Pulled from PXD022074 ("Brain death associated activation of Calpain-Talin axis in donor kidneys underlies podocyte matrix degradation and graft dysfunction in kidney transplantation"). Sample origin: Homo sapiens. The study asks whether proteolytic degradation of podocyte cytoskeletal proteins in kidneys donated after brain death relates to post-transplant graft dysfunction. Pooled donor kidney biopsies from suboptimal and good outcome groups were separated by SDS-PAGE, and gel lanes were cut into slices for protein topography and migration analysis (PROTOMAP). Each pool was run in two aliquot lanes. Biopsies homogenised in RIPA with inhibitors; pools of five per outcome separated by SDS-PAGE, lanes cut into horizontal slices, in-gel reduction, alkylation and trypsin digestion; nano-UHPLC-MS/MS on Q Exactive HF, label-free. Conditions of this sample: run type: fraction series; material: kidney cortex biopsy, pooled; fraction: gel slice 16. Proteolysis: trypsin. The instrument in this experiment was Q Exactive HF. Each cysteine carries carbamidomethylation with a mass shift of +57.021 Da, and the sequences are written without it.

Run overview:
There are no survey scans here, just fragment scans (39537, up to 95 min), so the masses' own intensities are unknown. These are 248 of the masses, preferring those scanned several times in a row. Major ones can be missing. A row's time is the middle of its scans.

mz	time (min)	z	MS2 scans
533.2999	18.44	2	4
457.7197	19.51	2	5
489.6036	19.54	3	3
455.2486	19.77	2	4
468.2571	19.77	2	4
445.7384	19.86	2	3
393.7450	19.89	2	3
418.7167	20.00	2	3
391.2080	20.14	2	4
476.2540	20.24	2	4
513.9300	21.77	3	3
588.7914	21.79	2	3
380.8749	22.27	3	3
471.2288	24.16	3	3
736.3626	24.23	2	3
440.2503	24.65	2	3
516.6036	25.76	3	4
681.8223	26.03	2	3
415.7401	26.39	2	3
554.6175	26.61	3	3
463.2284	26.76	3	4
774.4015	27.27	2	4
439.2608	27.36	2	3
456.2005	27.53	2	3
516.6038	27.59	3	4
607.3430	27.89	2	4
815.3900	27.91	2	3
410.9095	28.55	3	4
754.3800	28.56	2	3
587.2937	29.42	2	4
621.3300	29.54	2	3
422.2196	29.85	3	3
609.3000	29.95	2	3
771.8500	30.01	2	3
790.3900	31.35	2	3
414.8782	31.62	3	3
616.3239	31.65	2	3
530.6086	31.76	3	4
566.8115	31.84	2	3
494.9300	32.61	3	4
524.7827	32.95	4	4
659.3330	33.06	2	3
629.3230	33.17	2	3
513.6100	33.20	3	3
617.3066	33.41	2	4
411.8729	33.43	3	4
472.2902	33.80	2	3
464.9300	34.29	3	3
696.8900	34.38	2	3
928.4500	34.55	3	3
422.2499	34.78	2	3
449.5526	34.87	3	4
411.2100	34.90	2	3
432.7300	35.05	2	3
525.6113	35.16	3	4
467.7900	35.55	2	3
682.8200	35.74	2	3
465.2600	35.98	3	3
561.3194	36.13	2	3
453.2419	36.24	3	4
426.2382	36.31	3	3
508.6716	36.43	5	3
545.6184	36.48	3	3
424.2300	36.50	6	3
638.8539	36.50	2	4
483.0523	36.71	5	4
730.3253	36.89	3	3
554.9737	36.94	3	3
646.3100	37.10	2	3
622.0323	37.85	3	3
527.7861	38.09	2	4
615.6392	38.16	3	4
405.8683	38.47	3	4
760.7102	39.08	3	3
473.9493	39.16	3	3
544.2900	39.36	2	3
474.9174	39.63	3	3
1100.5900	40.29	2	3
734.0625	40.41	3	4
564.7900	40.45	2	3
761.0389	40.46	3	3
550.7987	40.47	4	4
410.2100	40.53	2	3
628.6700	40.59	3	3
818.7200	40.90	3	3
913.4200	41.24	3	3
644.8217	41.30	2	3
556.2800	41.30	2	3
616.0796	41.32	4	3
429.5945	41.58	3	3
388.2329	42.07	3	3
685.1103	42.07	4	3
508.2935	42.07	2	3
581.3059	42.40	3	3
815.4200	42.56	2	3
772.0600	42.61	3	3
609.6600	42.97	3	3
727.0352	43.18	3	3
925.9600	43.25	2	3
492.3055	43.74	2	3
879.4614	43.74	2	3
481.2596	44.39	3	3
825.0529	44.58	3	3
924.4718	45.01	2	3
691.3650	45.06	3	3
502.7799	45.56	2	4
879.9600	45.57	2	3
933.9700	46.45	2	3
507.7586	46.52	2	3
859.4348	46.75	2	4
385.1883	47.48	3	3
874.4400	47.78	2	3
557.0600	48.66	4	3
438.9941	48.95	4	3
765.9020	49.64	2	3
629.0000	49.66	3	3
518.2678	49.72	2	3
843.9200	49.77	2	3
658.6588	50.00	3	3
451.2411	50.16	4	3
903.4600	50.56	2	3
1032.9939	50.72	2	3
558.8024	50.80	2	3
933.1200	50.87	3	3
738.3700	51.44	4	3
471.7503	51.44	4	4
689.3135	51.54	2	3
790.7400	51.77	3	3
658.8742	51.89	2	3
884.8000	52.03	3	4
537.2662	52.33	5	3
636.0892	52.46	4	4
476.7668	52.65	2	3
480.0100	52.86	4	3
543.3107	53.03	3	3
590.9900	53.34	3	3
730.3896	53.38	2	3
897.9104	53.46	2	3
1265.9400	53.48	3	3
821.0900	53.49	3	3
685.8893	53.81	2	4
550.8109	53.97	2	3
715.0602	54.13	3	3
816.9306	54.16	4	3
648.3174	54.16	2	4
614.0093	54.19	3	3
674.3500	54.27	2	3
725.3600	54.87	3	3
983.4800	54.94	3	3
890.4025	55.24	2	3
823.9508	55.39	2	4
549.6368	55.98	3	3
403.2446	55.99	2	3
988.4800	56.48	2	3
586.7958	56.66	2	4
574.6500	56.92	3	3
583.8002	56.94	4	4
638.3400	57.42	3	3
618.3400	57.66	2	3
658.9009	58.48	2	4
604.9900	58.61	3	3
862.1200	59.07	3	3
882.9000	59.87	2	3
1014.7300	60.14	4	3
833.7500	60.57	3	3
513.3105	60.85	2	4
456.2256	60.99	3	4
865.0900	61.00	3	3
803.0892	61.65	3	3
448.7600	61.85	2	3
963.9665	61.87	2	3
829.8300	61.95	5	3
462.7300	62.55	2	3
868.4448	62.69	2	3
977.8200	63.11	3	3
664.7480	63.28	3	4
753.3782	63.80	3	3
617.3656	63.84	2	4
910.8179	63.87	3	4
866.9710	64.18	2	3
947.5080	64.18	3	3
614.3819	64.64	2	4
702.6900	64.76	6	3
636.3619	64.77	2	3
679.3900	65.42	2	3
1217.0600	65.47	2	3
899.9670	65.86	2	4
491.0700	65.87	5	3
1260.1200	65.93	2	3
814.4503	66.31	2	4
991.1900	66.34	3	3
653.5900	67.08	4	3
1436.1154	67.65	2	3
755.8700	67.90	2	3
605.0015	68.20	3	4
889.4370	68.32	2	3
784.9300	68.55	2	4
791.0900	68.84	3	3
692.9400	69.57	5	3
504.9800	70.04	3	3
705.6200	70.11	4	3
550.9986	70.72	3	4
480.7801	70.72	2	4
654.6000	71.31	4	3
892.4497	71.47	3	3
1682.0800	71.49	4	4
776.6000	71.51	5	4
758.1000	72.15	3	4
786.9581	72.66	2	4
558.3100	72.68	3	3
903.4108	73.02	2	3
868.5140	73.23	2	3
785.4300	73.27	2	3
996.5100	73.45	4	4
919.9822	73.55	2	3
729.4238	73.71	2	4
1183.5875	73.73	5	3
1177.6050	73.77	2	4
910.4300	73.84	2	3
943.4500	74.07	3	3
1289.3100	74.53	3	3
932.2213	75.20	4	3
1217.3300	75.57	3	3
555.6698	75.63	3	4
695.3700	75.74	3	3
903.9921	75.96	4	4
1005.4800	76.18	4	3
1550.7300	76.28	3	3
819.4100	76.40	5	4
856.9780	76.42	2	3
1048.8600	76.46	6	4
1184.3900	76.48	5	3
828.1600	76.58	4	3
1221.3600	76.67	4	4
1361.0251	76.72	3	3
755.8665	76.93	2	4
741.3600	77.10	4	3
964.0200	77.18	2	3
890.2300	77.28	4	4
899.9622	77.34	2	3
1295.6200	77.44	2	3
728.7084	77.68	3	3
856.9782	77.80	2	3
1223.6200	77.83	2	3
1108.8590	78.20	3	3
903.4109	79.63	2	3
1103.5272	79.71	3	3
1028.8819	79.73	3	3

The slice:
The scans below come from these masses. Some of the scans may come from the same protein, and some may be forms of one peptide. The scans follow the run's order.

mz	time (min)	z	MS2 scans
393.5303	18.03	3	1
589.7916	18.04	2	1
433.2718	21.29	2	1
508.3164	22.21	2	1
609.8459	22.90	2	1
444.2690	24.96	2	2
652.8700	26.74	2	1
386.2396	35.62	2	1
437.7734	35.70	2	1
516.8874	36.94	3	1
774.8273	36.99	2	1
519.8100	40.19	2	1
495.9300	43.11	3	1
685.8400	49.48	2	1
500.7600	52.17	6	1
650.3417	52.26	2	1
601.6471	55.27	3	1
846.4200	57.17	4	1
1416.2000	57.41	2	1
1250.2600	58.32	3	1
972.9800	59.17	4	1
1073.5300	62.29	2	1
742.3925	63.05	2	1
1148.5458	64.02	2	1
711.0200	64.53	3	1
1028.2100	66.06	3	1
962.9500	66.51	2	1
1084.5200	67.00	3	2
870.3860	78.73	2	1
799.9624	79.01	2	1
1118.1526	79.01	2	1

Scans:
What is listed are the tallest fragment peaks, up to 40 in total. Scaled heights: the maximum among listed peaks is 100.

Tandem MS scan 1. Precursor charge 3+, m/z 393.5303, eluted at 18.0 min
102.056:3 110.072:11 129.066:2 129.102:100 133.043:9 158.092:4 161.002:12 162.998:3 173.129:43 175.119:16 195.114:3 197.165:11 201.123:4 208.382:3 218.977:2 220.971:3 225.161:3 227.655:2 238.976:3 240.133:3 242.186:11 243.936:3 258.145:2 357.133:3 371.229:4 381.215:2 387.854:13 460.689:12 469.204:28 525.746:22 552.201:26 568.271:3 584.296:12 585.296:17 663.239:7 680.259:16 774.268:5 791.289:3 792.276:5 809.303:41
Peak annotations:
ion	m/z
y6+	809.30
y7++	469.20
y4+	552.20
y8++	525.75
y1+	175.12
y5+	680.26
precursor-NH3+++	387.85
y7-NH3++	460.69
b2+	242.19
immonium C(cam)	133.04
y5-NH3+	663.24
y6-NH3+	792.28
y1-NH3+	158.09
int LKE	371.23
b2-NH3+	225.16
int KE-H2O	240.13
y6-H2O+	791.29
immonium E	102.06
int KE	258.15
First choice: KLKEQCGCR
Confidence: 99%
Alternatives: none close
Protein: UDP-glucose 4-epimerase (GALE, Q14376)

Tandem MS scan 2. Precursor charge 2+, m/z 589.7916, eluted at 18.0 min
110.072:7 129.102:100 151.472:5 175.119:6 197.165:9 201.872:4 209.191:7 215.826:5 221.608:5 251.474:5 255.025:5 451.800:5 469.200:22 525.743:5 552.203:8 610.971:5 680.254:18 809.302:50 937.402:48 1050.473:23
Same neutral mass as scan 1, at another charge and at about the same time. Shared peaks include scan 1's y1+, y4+, y5+, y6+, y7++ and y8++.
Peak annotations:
ion	m/z
y6+	809.30
y7+	937.40
y8+	1050.47
y7++	469.20
y5+	680.25
y4+	552.20
y1+	175.12
y8++	525.74
First choice: KLKEQCGCR
Confidence: 99%
Alternatives: none close
Protein: UDP-glucose 4-epimerase (GALE, Q14376)

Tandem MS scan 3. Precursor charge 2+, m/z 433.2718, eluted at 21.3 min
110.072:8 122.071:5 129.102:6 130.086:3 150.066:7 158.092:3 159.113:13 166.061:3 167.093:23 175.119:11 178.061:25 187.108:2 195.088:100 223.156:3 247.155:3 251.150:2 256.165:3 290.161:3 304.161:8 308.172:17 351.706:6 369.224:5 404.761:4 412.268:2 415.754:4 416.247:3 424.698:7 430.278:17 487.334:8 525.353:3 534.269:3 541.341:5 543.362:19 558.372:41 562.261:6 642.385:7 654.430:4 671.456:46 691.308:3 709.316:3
Peak annotations:
ion	m/z
b2+	195.09
y6+	671.46
y5+	558.37
a2+	167.09
b3+	308.17
y4+	487.33
immonium H	110.07
y1-H2O+	129.10
b7-NH3++	351.71
y5-NH3+	541.34
y7++	404.76
y6-NH3+	654.43
int HI-CO	223.16
b3-H2O+	290.16
int IAA	256.17
y1-NH3+	130.09
int HI	251.15
int AALR	412.27
First choice: GHIAALRK
Confidence: 99%
Alternatives: none close
Protein: UDP-glucose 4-epimerase (GALE, Q14376)

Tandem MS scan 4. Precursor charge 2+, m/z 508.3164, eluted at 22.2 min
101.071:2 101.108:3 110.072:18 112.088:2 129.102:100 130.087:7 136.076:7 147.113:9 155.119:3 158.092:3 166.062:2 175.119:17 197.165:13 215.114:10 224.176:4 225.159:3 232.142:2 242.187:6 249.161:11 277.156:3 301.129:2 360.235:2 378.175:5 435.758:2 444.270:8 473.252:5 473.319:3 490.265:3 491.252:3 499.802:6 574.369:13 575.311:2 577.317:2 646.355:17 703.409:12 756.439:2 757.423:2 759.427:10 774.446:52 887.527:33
Peak annotations:
ion	m/z
y1-H2O+	129.10
y7+	774.45
y8+	887.53
y5+	574.37
y6+	703.41
y1+	147.11
y8++	444.27
y1-NH3+	130.09
precursor-NH3++	499.80
b2+	242.19
b2-H2O+	224.18
b2-NH3+	225.16
a1+	101.11
y4+	473.32
y8-NH3++	435.76
y7-NH3+	757.42
y3+	360.24
y7-H2O+	756.44
immonium R-NH3	112.09
First choice: KLAETLGRK
Confidence: 99%
Alternatives: none close
Protein: LIM and senescent cell antigen-like-containing domain protein 1 (LIMS1, P48059)

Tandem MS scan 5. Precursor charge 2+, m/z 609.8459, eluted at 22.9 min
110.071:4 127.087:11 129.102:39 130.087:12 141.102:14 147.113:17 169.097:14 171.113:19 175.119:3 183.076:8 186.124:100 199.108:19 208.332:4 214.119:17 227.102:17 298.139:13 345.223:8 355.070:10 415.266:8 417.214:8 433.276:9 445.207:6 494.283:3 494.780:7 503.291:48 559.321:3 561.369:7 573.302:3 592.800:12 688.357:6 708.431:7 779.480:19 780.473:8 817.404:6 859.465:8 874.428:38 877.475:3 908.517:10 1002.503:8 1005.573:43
Peak annotations:
ion	m/z
a2+	186.12
y9++	503.29
y9+	1005.57
y1-H2O+	129.10
int PE-CO	199.11
y7+	779.48
y1+	147.11
int PE	227.10
b2+	214.12
int PEA	298.14
y1-NH3+	130.09
y8+	908.52
y4+	433.28
y4-H2O+	415.27
y5+	561.37
y9-NH3++	494.78
int PEAF	445.21
y9-H2O++	494.28
int PEAFK	573.30
First choice: NVPEAFKGTKK
Confidence: 99%
Alternatives: none close
Protein: WW domain-binding protein 2 (WBP2, Q969T9)

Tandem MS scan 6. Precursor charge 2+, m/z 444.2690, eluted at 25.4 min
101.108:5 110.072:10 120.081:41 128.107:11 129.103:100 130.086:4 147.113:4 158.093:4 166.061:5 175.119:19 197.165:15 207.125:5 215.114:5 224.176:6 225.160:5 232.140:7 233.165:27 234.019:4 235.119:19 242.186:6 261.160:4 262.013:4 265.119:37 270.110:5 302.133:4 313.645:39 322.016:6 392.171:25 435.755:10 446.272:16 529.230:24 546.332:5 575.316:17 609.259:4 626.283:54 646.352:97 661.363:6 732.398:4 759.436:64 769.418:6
Relative to scan 4, this peptide measures about 128.09 Da lighter. Shared peaks include scan 4's b2+. Moved by the same mass: scan 4's y3+ to 232.14 (y2+ here), y5+ to 446.27 (y4+ here), y6+ to 575.32 (y5+ here), y7+ to 646.35 (y6+ here), y8+ to 759.44 (y7+ here).
Peak annotations:
ion	m/z
y6+	646.35
y7+	759.44
y1+	175.12
y5+	575.32
y4+	446.27
precursor-NH3++	435.76
y2+	232.14
b2+	242.19
b2-H2O+	224.18
a1+	101.11
y2-NH3+	215.11
b2-NH3+	225.16
y1-NH3+	158.09
int AET	302.13
First choice: KLAETLGR
Confidence: 99%
Alternatives: none close
Protein: LIM and senescent cell antigen-like-containing domain protein 1 (LIMS1, P48059)

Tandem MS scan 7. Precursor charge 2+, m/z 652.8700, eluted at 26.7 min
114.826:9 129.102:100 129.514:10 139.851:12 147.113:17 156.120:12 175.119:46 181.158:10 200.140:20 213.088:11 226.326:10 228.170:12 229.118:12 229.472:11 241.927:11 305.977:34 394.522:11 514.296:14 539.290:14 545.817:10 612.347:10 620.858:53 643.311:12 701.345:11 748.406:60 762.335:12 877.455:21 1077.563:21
Peak annotations:
ion	m/z
y6+	748.41
y1+	175.12
y9+	1077.56
y7+	877.46
y4+	514.30
y9++	539.29
b2+	228.17
First choice: KVTVEPHPELR
Confidence: 99%
Alternatives: none close
Protein: Iron-sulfur cluster assembly factor IBA57, mitochondrial (IBA57, Q5T440)

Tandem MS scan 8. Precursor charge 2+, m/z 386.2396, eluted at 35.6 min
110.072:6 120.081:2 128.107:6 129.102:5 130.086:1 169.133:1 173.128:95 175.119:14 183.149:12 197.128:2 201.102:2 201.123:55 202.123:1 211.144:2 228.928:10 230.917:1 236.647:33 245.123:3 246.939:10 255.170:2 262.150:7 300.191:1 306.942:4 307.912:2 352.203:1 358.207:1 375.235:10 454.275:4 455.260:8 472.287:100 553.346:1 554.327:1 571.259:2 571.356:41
Peak annotations:
ion	m/z
y4+	472.29
a2+	173.13
b2+	201.12
y5+	571.36
y4++	236.65
y1+	175.12
int PI-CO	183.15
y3+	375.24
y4-NH3+	455.26
y2+	262.15
y4-H2O+	454.28
y2-NH3+	245.12
int PI	211.14
int VP	197.13
y3-NH3+	358.21
b3+	300.19
int VP-CO	169.13
y5-NH3+	554.33
y5-H2O+	553.35
First choice: SIVPISR
Confidence: 99%
Alternatives: none close
Protein: Protein XRP2 (RP2, O75695)

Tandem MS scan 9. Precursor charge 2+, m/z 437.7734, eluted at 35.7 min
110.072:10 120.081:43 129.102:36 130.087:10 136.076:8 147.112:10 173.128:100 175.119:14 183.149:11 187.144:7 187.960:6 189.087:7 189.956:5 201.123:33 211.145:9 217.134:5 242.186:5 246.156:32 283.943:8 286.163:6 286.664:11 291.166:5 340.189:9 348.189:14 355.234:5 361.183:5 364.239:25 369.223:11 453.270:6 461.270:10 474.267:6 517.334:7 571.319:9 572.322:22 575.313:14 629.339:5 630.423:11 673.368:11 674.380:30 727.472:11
Peak annotations:
ion	m/z
immonium F	120.08
y1-H2O+	129.10
y6++	364.24
y5+	630.42
y6+	727.47
y1+	147.11
y1-NH3+	130.09
int PLE	340.19
y4+	517.33
int PLEL	453.27
a2+	217.13
y6-H2O++	355.23
First choice: FPLELKK
Confidence: 98%
Alternatives: none close
Protein: LIM and senescent cell antigen-like-containing domain protein 1 (LIMS1, P48059) (or a close relative)

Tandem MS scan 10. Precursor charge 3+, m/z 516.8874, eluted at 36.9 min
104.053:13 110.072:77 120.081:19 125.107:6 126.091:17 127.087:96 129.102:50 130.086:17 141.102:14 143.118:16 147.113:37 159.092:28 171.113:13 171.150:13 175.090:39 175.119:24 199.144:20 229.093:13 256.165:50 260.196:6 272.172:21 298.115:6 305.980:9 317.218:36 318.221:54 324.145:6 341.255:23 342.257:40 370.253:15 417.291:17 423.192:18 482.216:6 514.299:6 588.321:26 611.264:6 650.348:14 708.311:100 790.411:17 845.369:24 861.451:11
Peak annotations:
ion	m/z
y5+	708.31
immonium H	110.07
a2+	175.09
immonium W	159.09
y1+	175.12
y6+	845.37
immonium F	120.08
y6++	423.19
immonium M	104.05
y3+	482.22
y4+	611.26
First choice: AMNNSWHPECFR
Confidence: 90%
Alternatives: none close
Protein: LIM and senescent cell antigen-like-containing domain protein 1 (LIMS1, P48059) (or a close relative)

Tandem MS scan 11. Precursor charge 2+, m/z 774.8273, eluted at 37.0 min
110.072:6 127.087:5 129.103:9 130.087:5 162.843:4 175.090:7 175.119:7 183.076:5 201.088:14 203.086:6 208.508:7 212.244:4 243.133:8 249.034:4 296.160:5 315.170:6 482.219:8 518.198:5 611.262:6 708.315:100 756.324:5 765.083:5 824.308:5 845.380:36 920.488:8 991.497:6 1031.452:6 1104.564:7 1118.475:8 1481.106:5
Same neutral mass as scan 10, at another charge and at about the same time. Recurring here: that scan's y1+, y3+, y4+, y5+ and y6+.
Peak annotations:
ion	m/z
y5+	708.32
y6+	845.38
y8+	1118.48
y3+	482.22
a2+	175.09
y1+	175.12
b2+	203.09
immonium H	110.07
y7+	1031.45
y4+	611.26
b5+	518.20
b7-NH3+	824.31
First choice: AMNNSWHPECFR
Confidence: 99%
Alternatives: none close
Protein: LIM and senescent cell antigen-like-containing domain protein 1 (LIMS1, P48059) (or a close relative)

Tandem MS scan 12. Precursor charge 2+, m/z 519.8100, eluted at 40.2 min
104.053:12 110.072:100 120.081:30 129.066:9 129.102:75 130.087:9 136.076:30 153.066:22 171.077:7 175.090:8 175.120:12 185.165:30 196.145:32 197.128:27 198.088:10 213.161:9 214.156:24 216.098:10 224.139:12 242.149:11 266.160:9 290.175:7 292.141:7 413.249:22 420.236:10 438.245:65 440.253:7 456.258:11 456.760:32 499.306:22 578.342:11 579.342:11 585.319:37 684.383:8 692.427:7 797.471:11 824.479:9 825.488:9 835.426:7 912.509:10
Peak annotations:
ion	m/z
immonium H	110.07
y1-H2O+	129.10
y4+	438.25
y5+	585.32
immonium F	120.08
a2+	214.16
b2-H2O+	224.14
y7+	797.47
b2+	242.15
y4-H2O+	420.24
y1-NH3+	130.09
y2-H2O+	266.16
y6+	684.38
int PGH	292.14
First choice: QLLVFPGHK
Confidence: 99%
Alternatives: none close
Protein: WD repeat domain phosphoinositide-interacting protein 4 (WDR45, Q9Y484)

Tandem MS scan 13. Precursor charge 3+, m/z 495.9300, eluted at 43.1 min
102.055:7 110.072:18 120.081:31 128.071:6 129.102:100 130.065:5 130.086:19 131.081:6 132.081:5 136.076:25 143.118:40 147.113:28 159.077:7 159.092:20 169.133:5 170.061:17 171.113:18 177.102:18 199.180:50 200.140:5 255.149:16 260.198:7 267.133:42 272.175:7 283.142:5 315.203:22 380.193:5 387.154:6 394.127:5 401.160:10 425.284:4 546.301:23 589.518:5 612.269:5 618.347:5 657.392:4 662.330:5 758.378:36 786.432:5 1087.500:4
Peak annotations:
ion	m/z
y1-H2O+	129.10
y6+	758.38
y1+	147.11
y1-NH3+	130.09
immonium E	102.06
First choice: KEVQKDKPCEPK
Confidence: 40%
Alternatives: TLFPGTDHIDQLK isolated at M+1, 20%
Another sequence also explains some of the peaks.
Protein: EF-hand calcium-binding domain-containing protein 5 (EFCAB5, A4FU69), if the peptide is right

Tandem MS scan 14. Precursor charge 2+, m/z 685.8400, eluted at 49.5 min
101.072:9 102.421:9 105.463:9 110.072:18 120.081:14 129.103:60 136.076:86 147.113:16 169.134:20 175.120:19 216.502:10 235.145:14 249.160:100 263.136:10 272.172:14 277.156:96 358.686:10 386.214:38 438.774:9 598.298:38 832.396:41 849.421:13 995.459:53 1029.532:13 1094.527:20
Peak annotations:
ion	m/z
a2+	249.16
b2+	277.16
immonium Y	136.08
y8+	995.46
y7+	832.40
y5+	598.30
y3+	386.21
y9+	1094.53
y1+	175.12
immonium F	120.08
y2+	272.17
First choice: IYVYSFPDNPR
Confidence: 99%
Alternatives: none close
Protein: WD repeat domain phosphoinositide-interacting protein 4 (WDR45, Q9Y484)

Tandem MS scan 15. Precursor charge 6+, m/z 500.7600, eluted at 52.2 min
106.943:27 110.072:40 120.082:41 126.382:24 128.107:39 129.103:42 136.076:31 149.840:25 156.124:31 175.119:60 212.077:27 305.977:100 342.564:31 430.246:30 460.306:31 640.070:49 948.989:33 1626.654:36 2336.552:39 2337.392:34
Peak annotations: no ion series assigned
First choice: unknown

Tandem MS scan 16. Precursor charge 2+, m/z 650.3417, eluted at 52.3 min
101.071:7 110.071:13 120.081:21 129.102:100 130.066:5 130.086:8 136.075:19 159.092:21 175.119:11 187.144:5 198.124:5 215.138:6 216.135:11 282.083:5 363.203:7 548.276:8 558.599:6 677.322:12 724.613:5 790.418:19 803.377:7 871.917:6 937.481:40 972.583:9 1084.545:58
Peak annotations:
ion	m/z
y8+	1084.55
y7+	937.48
immonium F	120.08
y6+	790.42
y5+	677.32
b2+	216.14
y1+	175.12
y4+	548.28
b3+	363.20
b2-H2O+	198.12
First choice: SKFFIEEMIR
Confidence: 99%
Alternatives: none close
Protein: UDP-glucose 4-epimerase (GALE, Q14376)

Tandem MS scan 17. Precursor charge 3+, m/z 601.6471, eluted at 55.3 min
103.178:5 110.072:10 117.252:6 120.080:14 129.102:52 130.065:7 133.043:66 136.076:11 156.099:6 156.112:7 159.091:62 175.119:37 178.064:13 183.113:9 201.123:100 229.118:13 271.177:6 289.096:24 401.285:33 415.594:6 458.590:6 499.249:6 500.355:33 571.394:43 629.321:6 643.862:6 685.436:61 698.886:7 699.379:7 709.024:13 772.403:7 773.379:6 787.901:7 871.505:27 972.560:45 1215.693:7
Peak annotations:
ion	m/z
a2+	201.12
immonium C(cam)	133.04
immonium W	159.09
y6+	685.44
y8+	972.56
y5+	571.39
y1+	175.12
y4+	500.36
y3+	401.29
y7+	871.51
int CQ	289.10
b2+	229.12
y12-H2O++	698.89
y13++	787.90
y10+	1215.69
y12-NH3++	699.38
y11++	643.86
y2-NH3+	271.18
First choice: DLCQADKTWNAVLLR
Confidence: 99%
Alternatives: none close
Protein: UDP-glucose 4-epimerase (GALE, Q14376)

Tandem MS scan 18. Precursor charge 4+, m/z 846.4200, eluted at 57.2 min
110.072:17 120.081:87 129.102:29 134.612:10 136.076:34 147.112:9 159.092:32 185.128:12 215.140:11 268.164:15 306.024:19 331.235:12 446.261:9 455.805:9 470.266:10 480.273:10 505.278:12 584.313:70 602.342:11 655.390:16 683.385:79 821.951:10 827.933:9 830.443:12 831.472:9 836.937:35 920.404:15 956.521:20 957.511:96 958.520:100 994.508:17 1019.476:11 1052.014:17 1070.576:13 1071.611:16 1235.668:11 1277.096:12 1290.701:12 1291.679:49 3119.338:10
Peak annotations:
ion	m/z
immonium F	120.08
b6+	683.39
b5+	584.31
immonium Y	136.08
y1-H2O+	129.10
y19++	1052.01
immonium H	110.07
y18++	994.51
a6+	655.39
b7+	830.44
y3+	331.24
b4+	470.27
y15++	821.95
y1+	147.11
y4+	446.26
First choice: REALNVFGNDYDTEDGTGVRDYIHVVDLAK isolated at M+1
Confidence: 70%
Alternatives: REALNVFGN(+0.98)DYDTEDGTGVRDYIHVVDLAK, 20%
The 1 Da shift has two readings: isotope or deamidation.
Protein: UDP-glucose 4-epimerase (GALE, Q14376)

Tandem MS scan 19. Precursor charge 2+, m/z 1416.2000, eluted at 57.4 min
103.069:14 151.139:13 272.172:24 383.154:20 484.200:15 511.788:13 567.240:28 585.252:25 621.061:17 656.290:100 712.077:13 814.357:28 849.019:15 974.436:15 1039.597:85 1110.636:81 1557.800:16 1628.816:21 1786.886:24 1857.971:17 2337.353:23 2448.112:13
Peak annotations:
ion	m/z
b7-H2O+	656.29
y9+	1039.60
y10+	1110.64
b9-H2O+	814.36
b6-H2O+	585.25
y2+	272.17
y18+	1786.89
y16+	1628.82
b4-H2O+	383.15
y19+	1857.97
y15+	1557.80
b5-H2O+	484.20
b11+	974.44
First choice: (+42.01)-ADTATTASAAAASAASASSDAPPFQLGKPR
Confidence: 60%
Alternatives: none close
Protein: Sideroflexin-5 (SFXN5, Q8TD22), if the peptide is right

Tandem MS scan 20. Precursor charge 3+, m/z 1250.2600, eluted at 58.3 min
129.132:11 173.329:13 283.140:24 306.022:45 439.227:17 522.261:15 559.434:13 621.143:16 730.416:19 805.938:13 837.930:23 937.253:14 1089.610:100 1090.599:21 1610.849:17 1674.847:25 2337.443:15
Peak annotations:
ion	m/z
y10+	1089.61
y15+	1674.85
a2+	283.14
y15++	837.93
y7+	730.42
int IPNN	439.23
y15-CH4SO++	805.94
First choice: YFNPTGAHASGCIGEDPQGIPNNLM(+15.99)PYVSQVAIGR isolated at M+2
Confidence: 35%
Alternatives: YFN(+0.98)PTGAHASGCIGEDPQGIPNNLM(+15.99)PYVSQVAIGR isolated at M+1, 15%
The 1 Da shift has two readings: isotope or deamidation.
Protein: UDP-glucose 4-epimerase (GALE, Q14376), if the peptide is right

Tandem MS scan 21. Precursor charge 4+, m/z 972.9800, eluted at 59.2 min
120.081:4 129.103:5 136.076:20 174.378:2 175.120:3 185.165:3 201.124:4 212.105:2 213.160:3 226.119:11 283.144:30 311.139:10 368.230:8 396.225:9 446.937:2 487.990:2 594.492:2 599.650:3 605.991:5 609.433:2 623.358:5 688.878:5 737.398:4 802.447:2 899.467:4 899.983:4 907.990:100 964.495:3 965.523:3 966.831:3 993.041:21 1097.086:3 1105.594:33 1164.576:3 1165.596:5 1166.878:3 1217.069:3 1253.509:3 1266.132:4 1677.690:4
Peak annotations:
ion	m/z
y16++	907.99
y20++	1105.59
a2+	283.14
y18++	993.04
immonium Y	136.08
int PQ	226.12
b2+	311.14
int PQGI	396.23
y12++	688.88
y11++	623.36
b16+	1677.69
y16-NH3++	899.47
y20+++	737.40
immonium F	120.08
y20-NH3++	1097.09
y1+	175.12
int NP	212.11
y14++	802.45
First choice: YFNPTGAHASGCIGEDPQGIPNNLMPYVSQVAIGRR isolated at M+2
Confidence: 60%
Alternatives: none close
Protein: UDP-glucose 4-epimerase (GALE, Q14376), if the peptide is right

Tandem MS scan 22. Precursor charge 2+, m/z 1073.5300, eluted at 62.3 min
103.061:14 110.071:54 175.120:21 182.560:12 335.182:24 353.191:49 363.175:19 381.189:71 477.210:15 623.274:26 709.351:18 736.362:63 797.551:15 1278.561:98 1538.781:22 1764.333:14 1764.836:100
Peak annotations: no ion series assigned
First choice: unidentified

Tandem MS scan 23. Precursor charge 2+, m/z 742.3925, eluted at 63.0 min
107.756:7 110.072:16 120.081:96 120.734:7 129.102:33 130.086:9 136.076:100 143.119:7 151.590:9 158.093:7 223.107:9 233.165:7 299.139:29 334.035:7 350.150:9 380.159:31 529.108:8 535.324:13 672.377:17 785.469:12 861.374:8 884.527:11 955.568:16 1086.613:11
Peak annotations:
ion	m/z
immonium Y	136.08
immonium F	120.08
y1-H2O+	129.10
b3-H2O+	380.16
y6+	672.38
immonium H	110.07
y9+	955.57
y5+	535.32
y7+	785.47
y8+	884.53
y10+	1086.61
a2+	223.11
int FMA	350.15
y1-NH3+	130.09
First choice: YSFMAVIHFAGLK
Confidence: 99%
Alternatives: none close
Protein: UDP-glucose 4-epimerase (GALE, Q14376)

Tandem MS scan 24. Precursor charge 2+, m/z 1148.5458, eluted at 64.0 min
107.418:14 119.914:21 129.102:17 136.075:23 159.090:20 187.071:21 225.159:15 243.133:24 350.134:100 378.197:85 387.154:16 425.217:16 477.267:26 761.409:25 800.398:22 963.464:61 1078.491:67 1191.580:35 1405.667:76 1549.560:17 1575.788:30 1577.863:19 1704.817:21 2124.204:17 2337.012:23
Peak annotations:
ion	m/z
b3+	350.13
y4+	378.20
y14+	1405.67
y11+	1078.49
y10+	963.46
y12+	1191.58
y16+	1575.79
y5+	477.27
y8+	761.41
int EL	243.13
immonium Y	136.08
y17+	1704.82
int GE	187.07
y1-H2O+	129.10
First choice: YGELEEGIDVLDSDGNLVGSSK
Confidence: 90%
Alternatives: none close
Protein: Sideroflexin-5 (SFXN5, Q8TD22)

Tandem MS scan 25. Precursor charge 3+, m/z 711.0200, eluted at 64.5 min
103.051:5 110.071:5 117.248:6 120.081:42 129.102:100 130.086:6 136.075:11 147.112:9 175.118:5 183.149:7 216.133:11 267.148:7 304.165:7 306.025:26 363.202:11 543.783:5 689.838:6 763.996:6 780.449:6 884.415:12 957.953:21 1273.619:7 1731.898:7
Peak annotations:
ion	m/z
y1-H2O+	129.10
immonium F	120.08
y15++	957.95
y14++	884.42
b2+	216.13
b3+	363.20
y1+	147.11
y1-NH3+	130.09
First choice: SKFFIEEMIRDLCQADK isolated at M+1
Confidence: 90%
Alternatives: none close
Protein: UDP-glucose 4-epimerase (GALE, Q14376)

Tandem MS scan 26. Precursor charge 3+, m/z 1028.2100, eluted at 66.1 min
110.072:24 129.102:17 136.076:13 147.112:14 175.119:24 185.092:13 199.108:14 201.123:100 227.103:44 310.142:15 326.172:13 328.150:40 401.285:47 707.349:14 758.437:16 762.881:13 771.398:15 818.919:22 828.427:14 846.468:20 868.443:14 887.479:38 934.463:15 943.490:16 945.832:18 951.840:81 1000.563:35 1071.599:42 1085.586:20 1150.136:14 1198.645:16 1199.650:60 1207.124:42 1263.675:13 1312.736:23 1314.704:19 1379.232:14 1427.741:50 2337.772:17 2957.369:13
Peak annotations:
ion	m/z
a2+	201.12
y10+	1199.65
y24++	1427.74
y3+	401.29
int PE	227.10
y9+	1071.60
int PET	328.15
y7+	887.48
y8+	1000.56
y1+	175.12
immonium H	110.07
y11+	1312.74
y14++	846.47
y18++	1085.59
y22++	1314.70
y6+	758.44
y20-H2O++	1198.65
y23++	1379.23
int PE-CO	199.11
y19++	1150.14
b3+	326.17
First choice: DLPETLN(+0.98)ELHLDHNKIQAIELEDLLR
Confidence: 20%
Alternatives: DLPETLNELHLDHNKIQAIELEDLLR isolated at M+1, 10%
The 1 Da shift has two readings: isotope or deamidation.
Protein: Biglycan (BGN, P21810), if the peptide is right

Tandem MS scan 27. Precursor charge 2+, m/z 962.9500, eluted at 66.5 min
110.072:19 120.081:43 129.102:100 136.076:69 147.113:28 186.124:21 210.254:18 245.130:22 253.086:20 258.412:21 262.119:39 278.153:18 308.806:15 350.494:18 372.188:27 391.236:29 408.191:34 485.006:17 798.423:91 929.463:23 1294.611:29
Peak annotations:
ion	m/z
y1-H2O+	129.10
y6+	798.42
immonium Y	136.08
immonium F	120.08
int PFY	408.19
y10+	1294.61
y3+	391.24
y1+	147.11
b4+	372.19
y7+	929.46
int PF	245.13
b2+	186.12
y2+	278.15
First choice: GKDAMQSFMMPFYLMK
Confidence: 99%
Alternatives: none close
Protein: WW domain-binding protein 2 (WBP2, Q969T9)

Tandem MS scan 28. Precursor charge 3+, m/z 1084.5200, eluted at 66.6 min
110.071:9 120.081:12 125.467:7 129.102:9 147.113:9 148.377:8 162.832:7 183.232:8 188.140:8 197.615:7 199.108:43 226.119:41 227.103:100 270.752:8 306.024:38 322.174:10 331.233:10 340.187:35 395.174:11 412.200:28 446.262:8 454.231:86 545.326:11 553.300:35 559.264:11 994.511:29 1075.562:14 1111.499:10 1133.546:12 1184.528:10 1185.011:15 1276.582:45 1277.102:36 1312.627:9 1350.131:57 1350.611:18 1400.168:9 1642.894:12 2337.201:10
Peak annotations:
ion	m/z
b2+	227.10
b4+	454.23
y24++	1350.13
a2+	199.11
b5+	553.30
b3+	340.19
y18++	994.51
y20++	1133.55
y15+	1642.89
immonium F	120.08
y5+	545.33
b3-H2O+	322.17
y3+	331.23
y1-H2O+	129.10
y1+	147.11
immonium H	110.07
y4+	446.26
First choice: (+26.02)-EALNVFGNDYDTEDGTGVRDYIHVVDLAK
Confidence: 40%
Alternatives: none close
Protein: UDP-glucose 4-epimerase (GALE, Q14376), if the peptide is right

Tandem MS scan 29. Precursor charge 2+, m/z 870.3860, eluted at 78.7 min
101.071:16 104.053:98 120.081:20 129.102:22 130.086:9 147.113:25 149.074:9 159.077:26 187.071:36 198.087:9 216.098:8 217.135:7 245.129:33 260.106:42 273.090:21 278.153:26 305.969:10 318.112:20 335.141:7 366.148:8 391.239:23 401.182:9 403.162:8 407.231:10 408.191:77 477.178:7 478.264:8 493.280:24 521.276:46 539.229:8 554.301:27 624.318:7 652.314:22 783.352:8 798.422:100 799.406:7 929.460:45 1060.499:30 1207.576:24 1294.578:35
Relative to scan 27, this peptide measures about 185.13 Da lighter. The peaks in common include that scan's y1+, y2+, y3+, y6+ and y7+.
Peak annotations:
ion	m/z
y6+	798.42
immonium M	104.05
int PFY	408.19
int PFYL	521.28
y7+	929.46
int MQ	260.11
b2+	187.07
int PF	245.13
y8+	1060.50
y4+	554.30
y2+	278.15
a2+	159.08
y1+	147.11
y9+	1207.58
y3+	391.24
y1-H2O+	129.10
int PFYLM	652.31
immonium F	120.08
b3+	318.11
immonium Q	101.07
y1-NH3+	130.09
int QS-H2O	198.09
int QS	216.10
int MPFY	539.23
int SFM	366.15
int PF-CO	217.14
First choice: DAMQSFMMPFYLMK
Confidence: 99%
Alternatives: none close
Protein: WW domain-binding protein 2 (WBP2, Q969T9)

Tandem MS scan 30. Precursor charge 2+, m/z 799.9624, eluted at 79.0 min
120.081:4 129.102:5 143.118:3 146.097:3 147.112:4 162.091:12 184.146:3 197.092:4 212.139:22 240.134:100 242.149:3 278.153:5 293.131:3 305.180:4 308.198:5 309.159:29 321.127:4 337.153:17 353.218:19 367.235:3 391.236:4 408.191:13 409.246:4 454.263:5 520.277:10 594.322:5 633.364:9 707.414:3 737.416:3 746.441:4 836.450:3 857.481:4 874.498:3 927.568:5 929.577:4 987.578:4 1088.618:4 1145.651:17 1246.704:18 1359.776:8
Peak annotations:
ion	m/z
b2+	240.13
a2+	212.14
b3+	353.22
y11+	1246.70
y10+	1145.65
y4+	520.28
y5+	633.36
y12+	1359.78
y2+	278.15
b6-H2O+	594.32
b4+	454.26
y1-H2O+	129.10
y8+	987.58
y3+	391.24
y7-NH3+	857.48
y9+	1088.62
y6+	746.44
y1+	147.11
y7+	874.50
y13++	737.42
b8-NH3+	836.45
int IQ	242.15
b7-H2O+	707.41
First choice: (+26.02)-VNLTGTIQLLEIMK
Confidence: 85%
Alternatives: none close
Protein: UDP-glucose 4-epimerase (GALE, Q14376)

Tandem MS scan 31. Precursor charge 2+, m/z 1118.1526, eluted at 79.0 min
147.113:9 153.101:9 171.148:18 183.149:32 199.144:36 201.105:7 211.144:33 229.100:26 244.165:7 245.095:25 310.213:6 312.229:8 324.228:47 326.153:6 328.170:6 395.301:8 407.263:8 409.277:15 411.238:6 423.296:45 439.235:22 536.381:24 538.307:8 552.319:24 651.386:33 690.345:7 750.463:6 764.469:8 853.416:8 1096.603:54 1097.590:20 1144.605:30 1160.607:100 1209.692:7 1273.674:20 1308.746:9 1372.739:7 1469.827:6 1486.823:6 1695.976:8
Peak annotations:
ion	m/z
y10+	1160.61
y10-CH4SO+	1096.60
int PIL	324.23
int PILV	423.30
b2+	199.14
int PMPILV	651.39
int PMPIL	552.32
int PILVL	536.38
int LPMP	439.24
y11+	1273.67
a2+	171.15
b4+	409.28
y1+	147.11
y15+	1695.98
y7+	853.42
int PPIVM	538.31
int VLPP	407.26
b3+	312.23
y11-CH4SO+	1209.69
y6-CH4SO+	690.35
b7+	750.46
int PMP	326.15
int VLP	310.21
First choice: VVLPMPILVLPPIVMSM(+15.99)LEK
Confidence: 55%
Alternatives: VVLPMPILVLPPIVM(+15.99)SMLEK, 45%
Positional isomers that this scan does not fully resolve.
Protein: Sideroflexin-5 (SFXN5, Q8TD22)

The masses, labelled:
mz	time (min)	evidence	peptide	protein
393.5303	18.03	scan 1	KLKEQCGCR	GALE
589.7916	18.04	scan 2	KLKEQCGCR	GALE
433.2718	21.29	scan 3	GHIAALRK	GALE
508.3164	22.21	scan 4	KLAETLGRK	LIMS1
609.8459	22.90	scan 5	NVPEAFKGTKK	WBP2
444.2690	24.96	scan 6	KLAETLGR	LIMS1
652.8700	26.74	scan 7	KVTVEPHPELR	IBA57
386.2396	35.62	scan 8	SIVPISR	RP2
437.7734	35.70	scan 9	FPLELKK	LIMS1 (or a close relative)
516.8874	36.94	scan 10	AMNNSWHPECFR	LIMS1 (or a close relative)
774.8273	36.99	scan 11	AMNNSWHPECFR	LIMS1 (or a close relative)
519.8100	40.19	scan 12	QLLVFPGHK	WDR45
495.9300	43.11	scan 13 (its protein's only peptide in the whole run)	KEVQKDKPCEPK (only a guess)	EFCAB5, if the peptide is right (rests on one peptide)
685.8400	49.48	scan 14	IYVYSFPDNPR	WDR45
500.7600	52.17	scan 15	not assigned	-
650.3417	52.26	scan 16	SKFFIEEMIR	GALE
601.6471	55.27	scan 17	DLCQADKTWNAVLLR	GALE
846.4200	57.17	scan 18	REALNVFGNDYDTEDGTGVRDYIHVVDLAK isolated at M+1 (uncertain)	GALE
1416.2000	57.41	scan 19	(+42.01)-ADTATTASAAAASAASASSDAPPFQLGKPR (uncertain)	SFXN5, if the peptide is right
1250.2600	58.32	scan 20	YFNPTGAHASGCIGEDPQGIPNNLM(+15.99)PYVSQVAIGR isolated at M+2 (only a guess)	GALE, if the peptide is right
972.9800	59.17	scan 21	YFNPTGAHASGCIGEDPQGIPNNLMPYVSQVAIGRR isolated at M+2 (uncertain)	GALE, if the peptide is right
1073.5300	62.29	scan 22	not assigned	-
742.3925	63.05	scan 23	YSFMAVIHFAGLK	GALE
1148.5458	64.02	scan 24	YGELEEGIDVLDSDGNLVGSSK	SFXN5
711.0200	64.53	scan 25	SKFFIEEMIRDLCQADK isolated at M+1	GALE
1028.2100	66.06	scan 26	DLPETLN(+0.98)ELHLDHNKIQAIELEDLLR (only a guess)	BGN, if the peptide is right
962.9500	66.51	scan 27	GKDAMQSFMMPFYLMK	WBP2
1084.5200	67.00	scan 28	(+26.02)-EALNVFGNDYDTEDGTGVRDYIHVVDLAK (only a guess)	GALE, if the peptide is right
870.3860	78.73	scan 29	DAMQSFMMPFYLMK	WBP2
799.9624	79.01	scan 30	(+26.02)-VNLTGTIQLLEIMK	GALE
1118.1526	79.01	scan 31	VVLPMPILVLPPIVMSM(+15.99)LEK (site uncertain)	SFXN5

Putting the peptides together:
- Scans 1, 2, 3, 16, 17, 18, 23, 25 and 30: 8 peptides of UDP-glucose 4-epimerase (GALE, Q14376). These scans cover residues 80-92, 107-120, 160-184 and 220-265 of its 348 residues. Scans 20, 21 and 28 may belong here too.
- Scans 4, 6, 9, 10 and 11: 4 peptides of LIM and senescent cell antigen-like-containing domain protein 1 (LIMS1, P48059). These scans cover residues 85-96, 307-313 and 317-325 of its 325 residues. 2 of the peptides could also come from a close relative.
- Scans 5, 27 and 29: 3 peptides of WW domain-binding protein 2 (WBP2, Q969T9). These scans cover residues 37-47 and 63-78 of its 261 residues.
- Scans 12 and 14: 2 peptides of WD repeat domain phosphoinositide-interacting protein 4 (WDR45, Q9Y484). These scans cover residues 123-133 and 157-165 of its 360 residues.
- Scans 24 and 31: 2 peptides of Sideroflexin-5 (SFXN5, Q8TD22). These scans cover residues 221-242 and 257-276 of its 340 residues. Scan 19 may belong here too.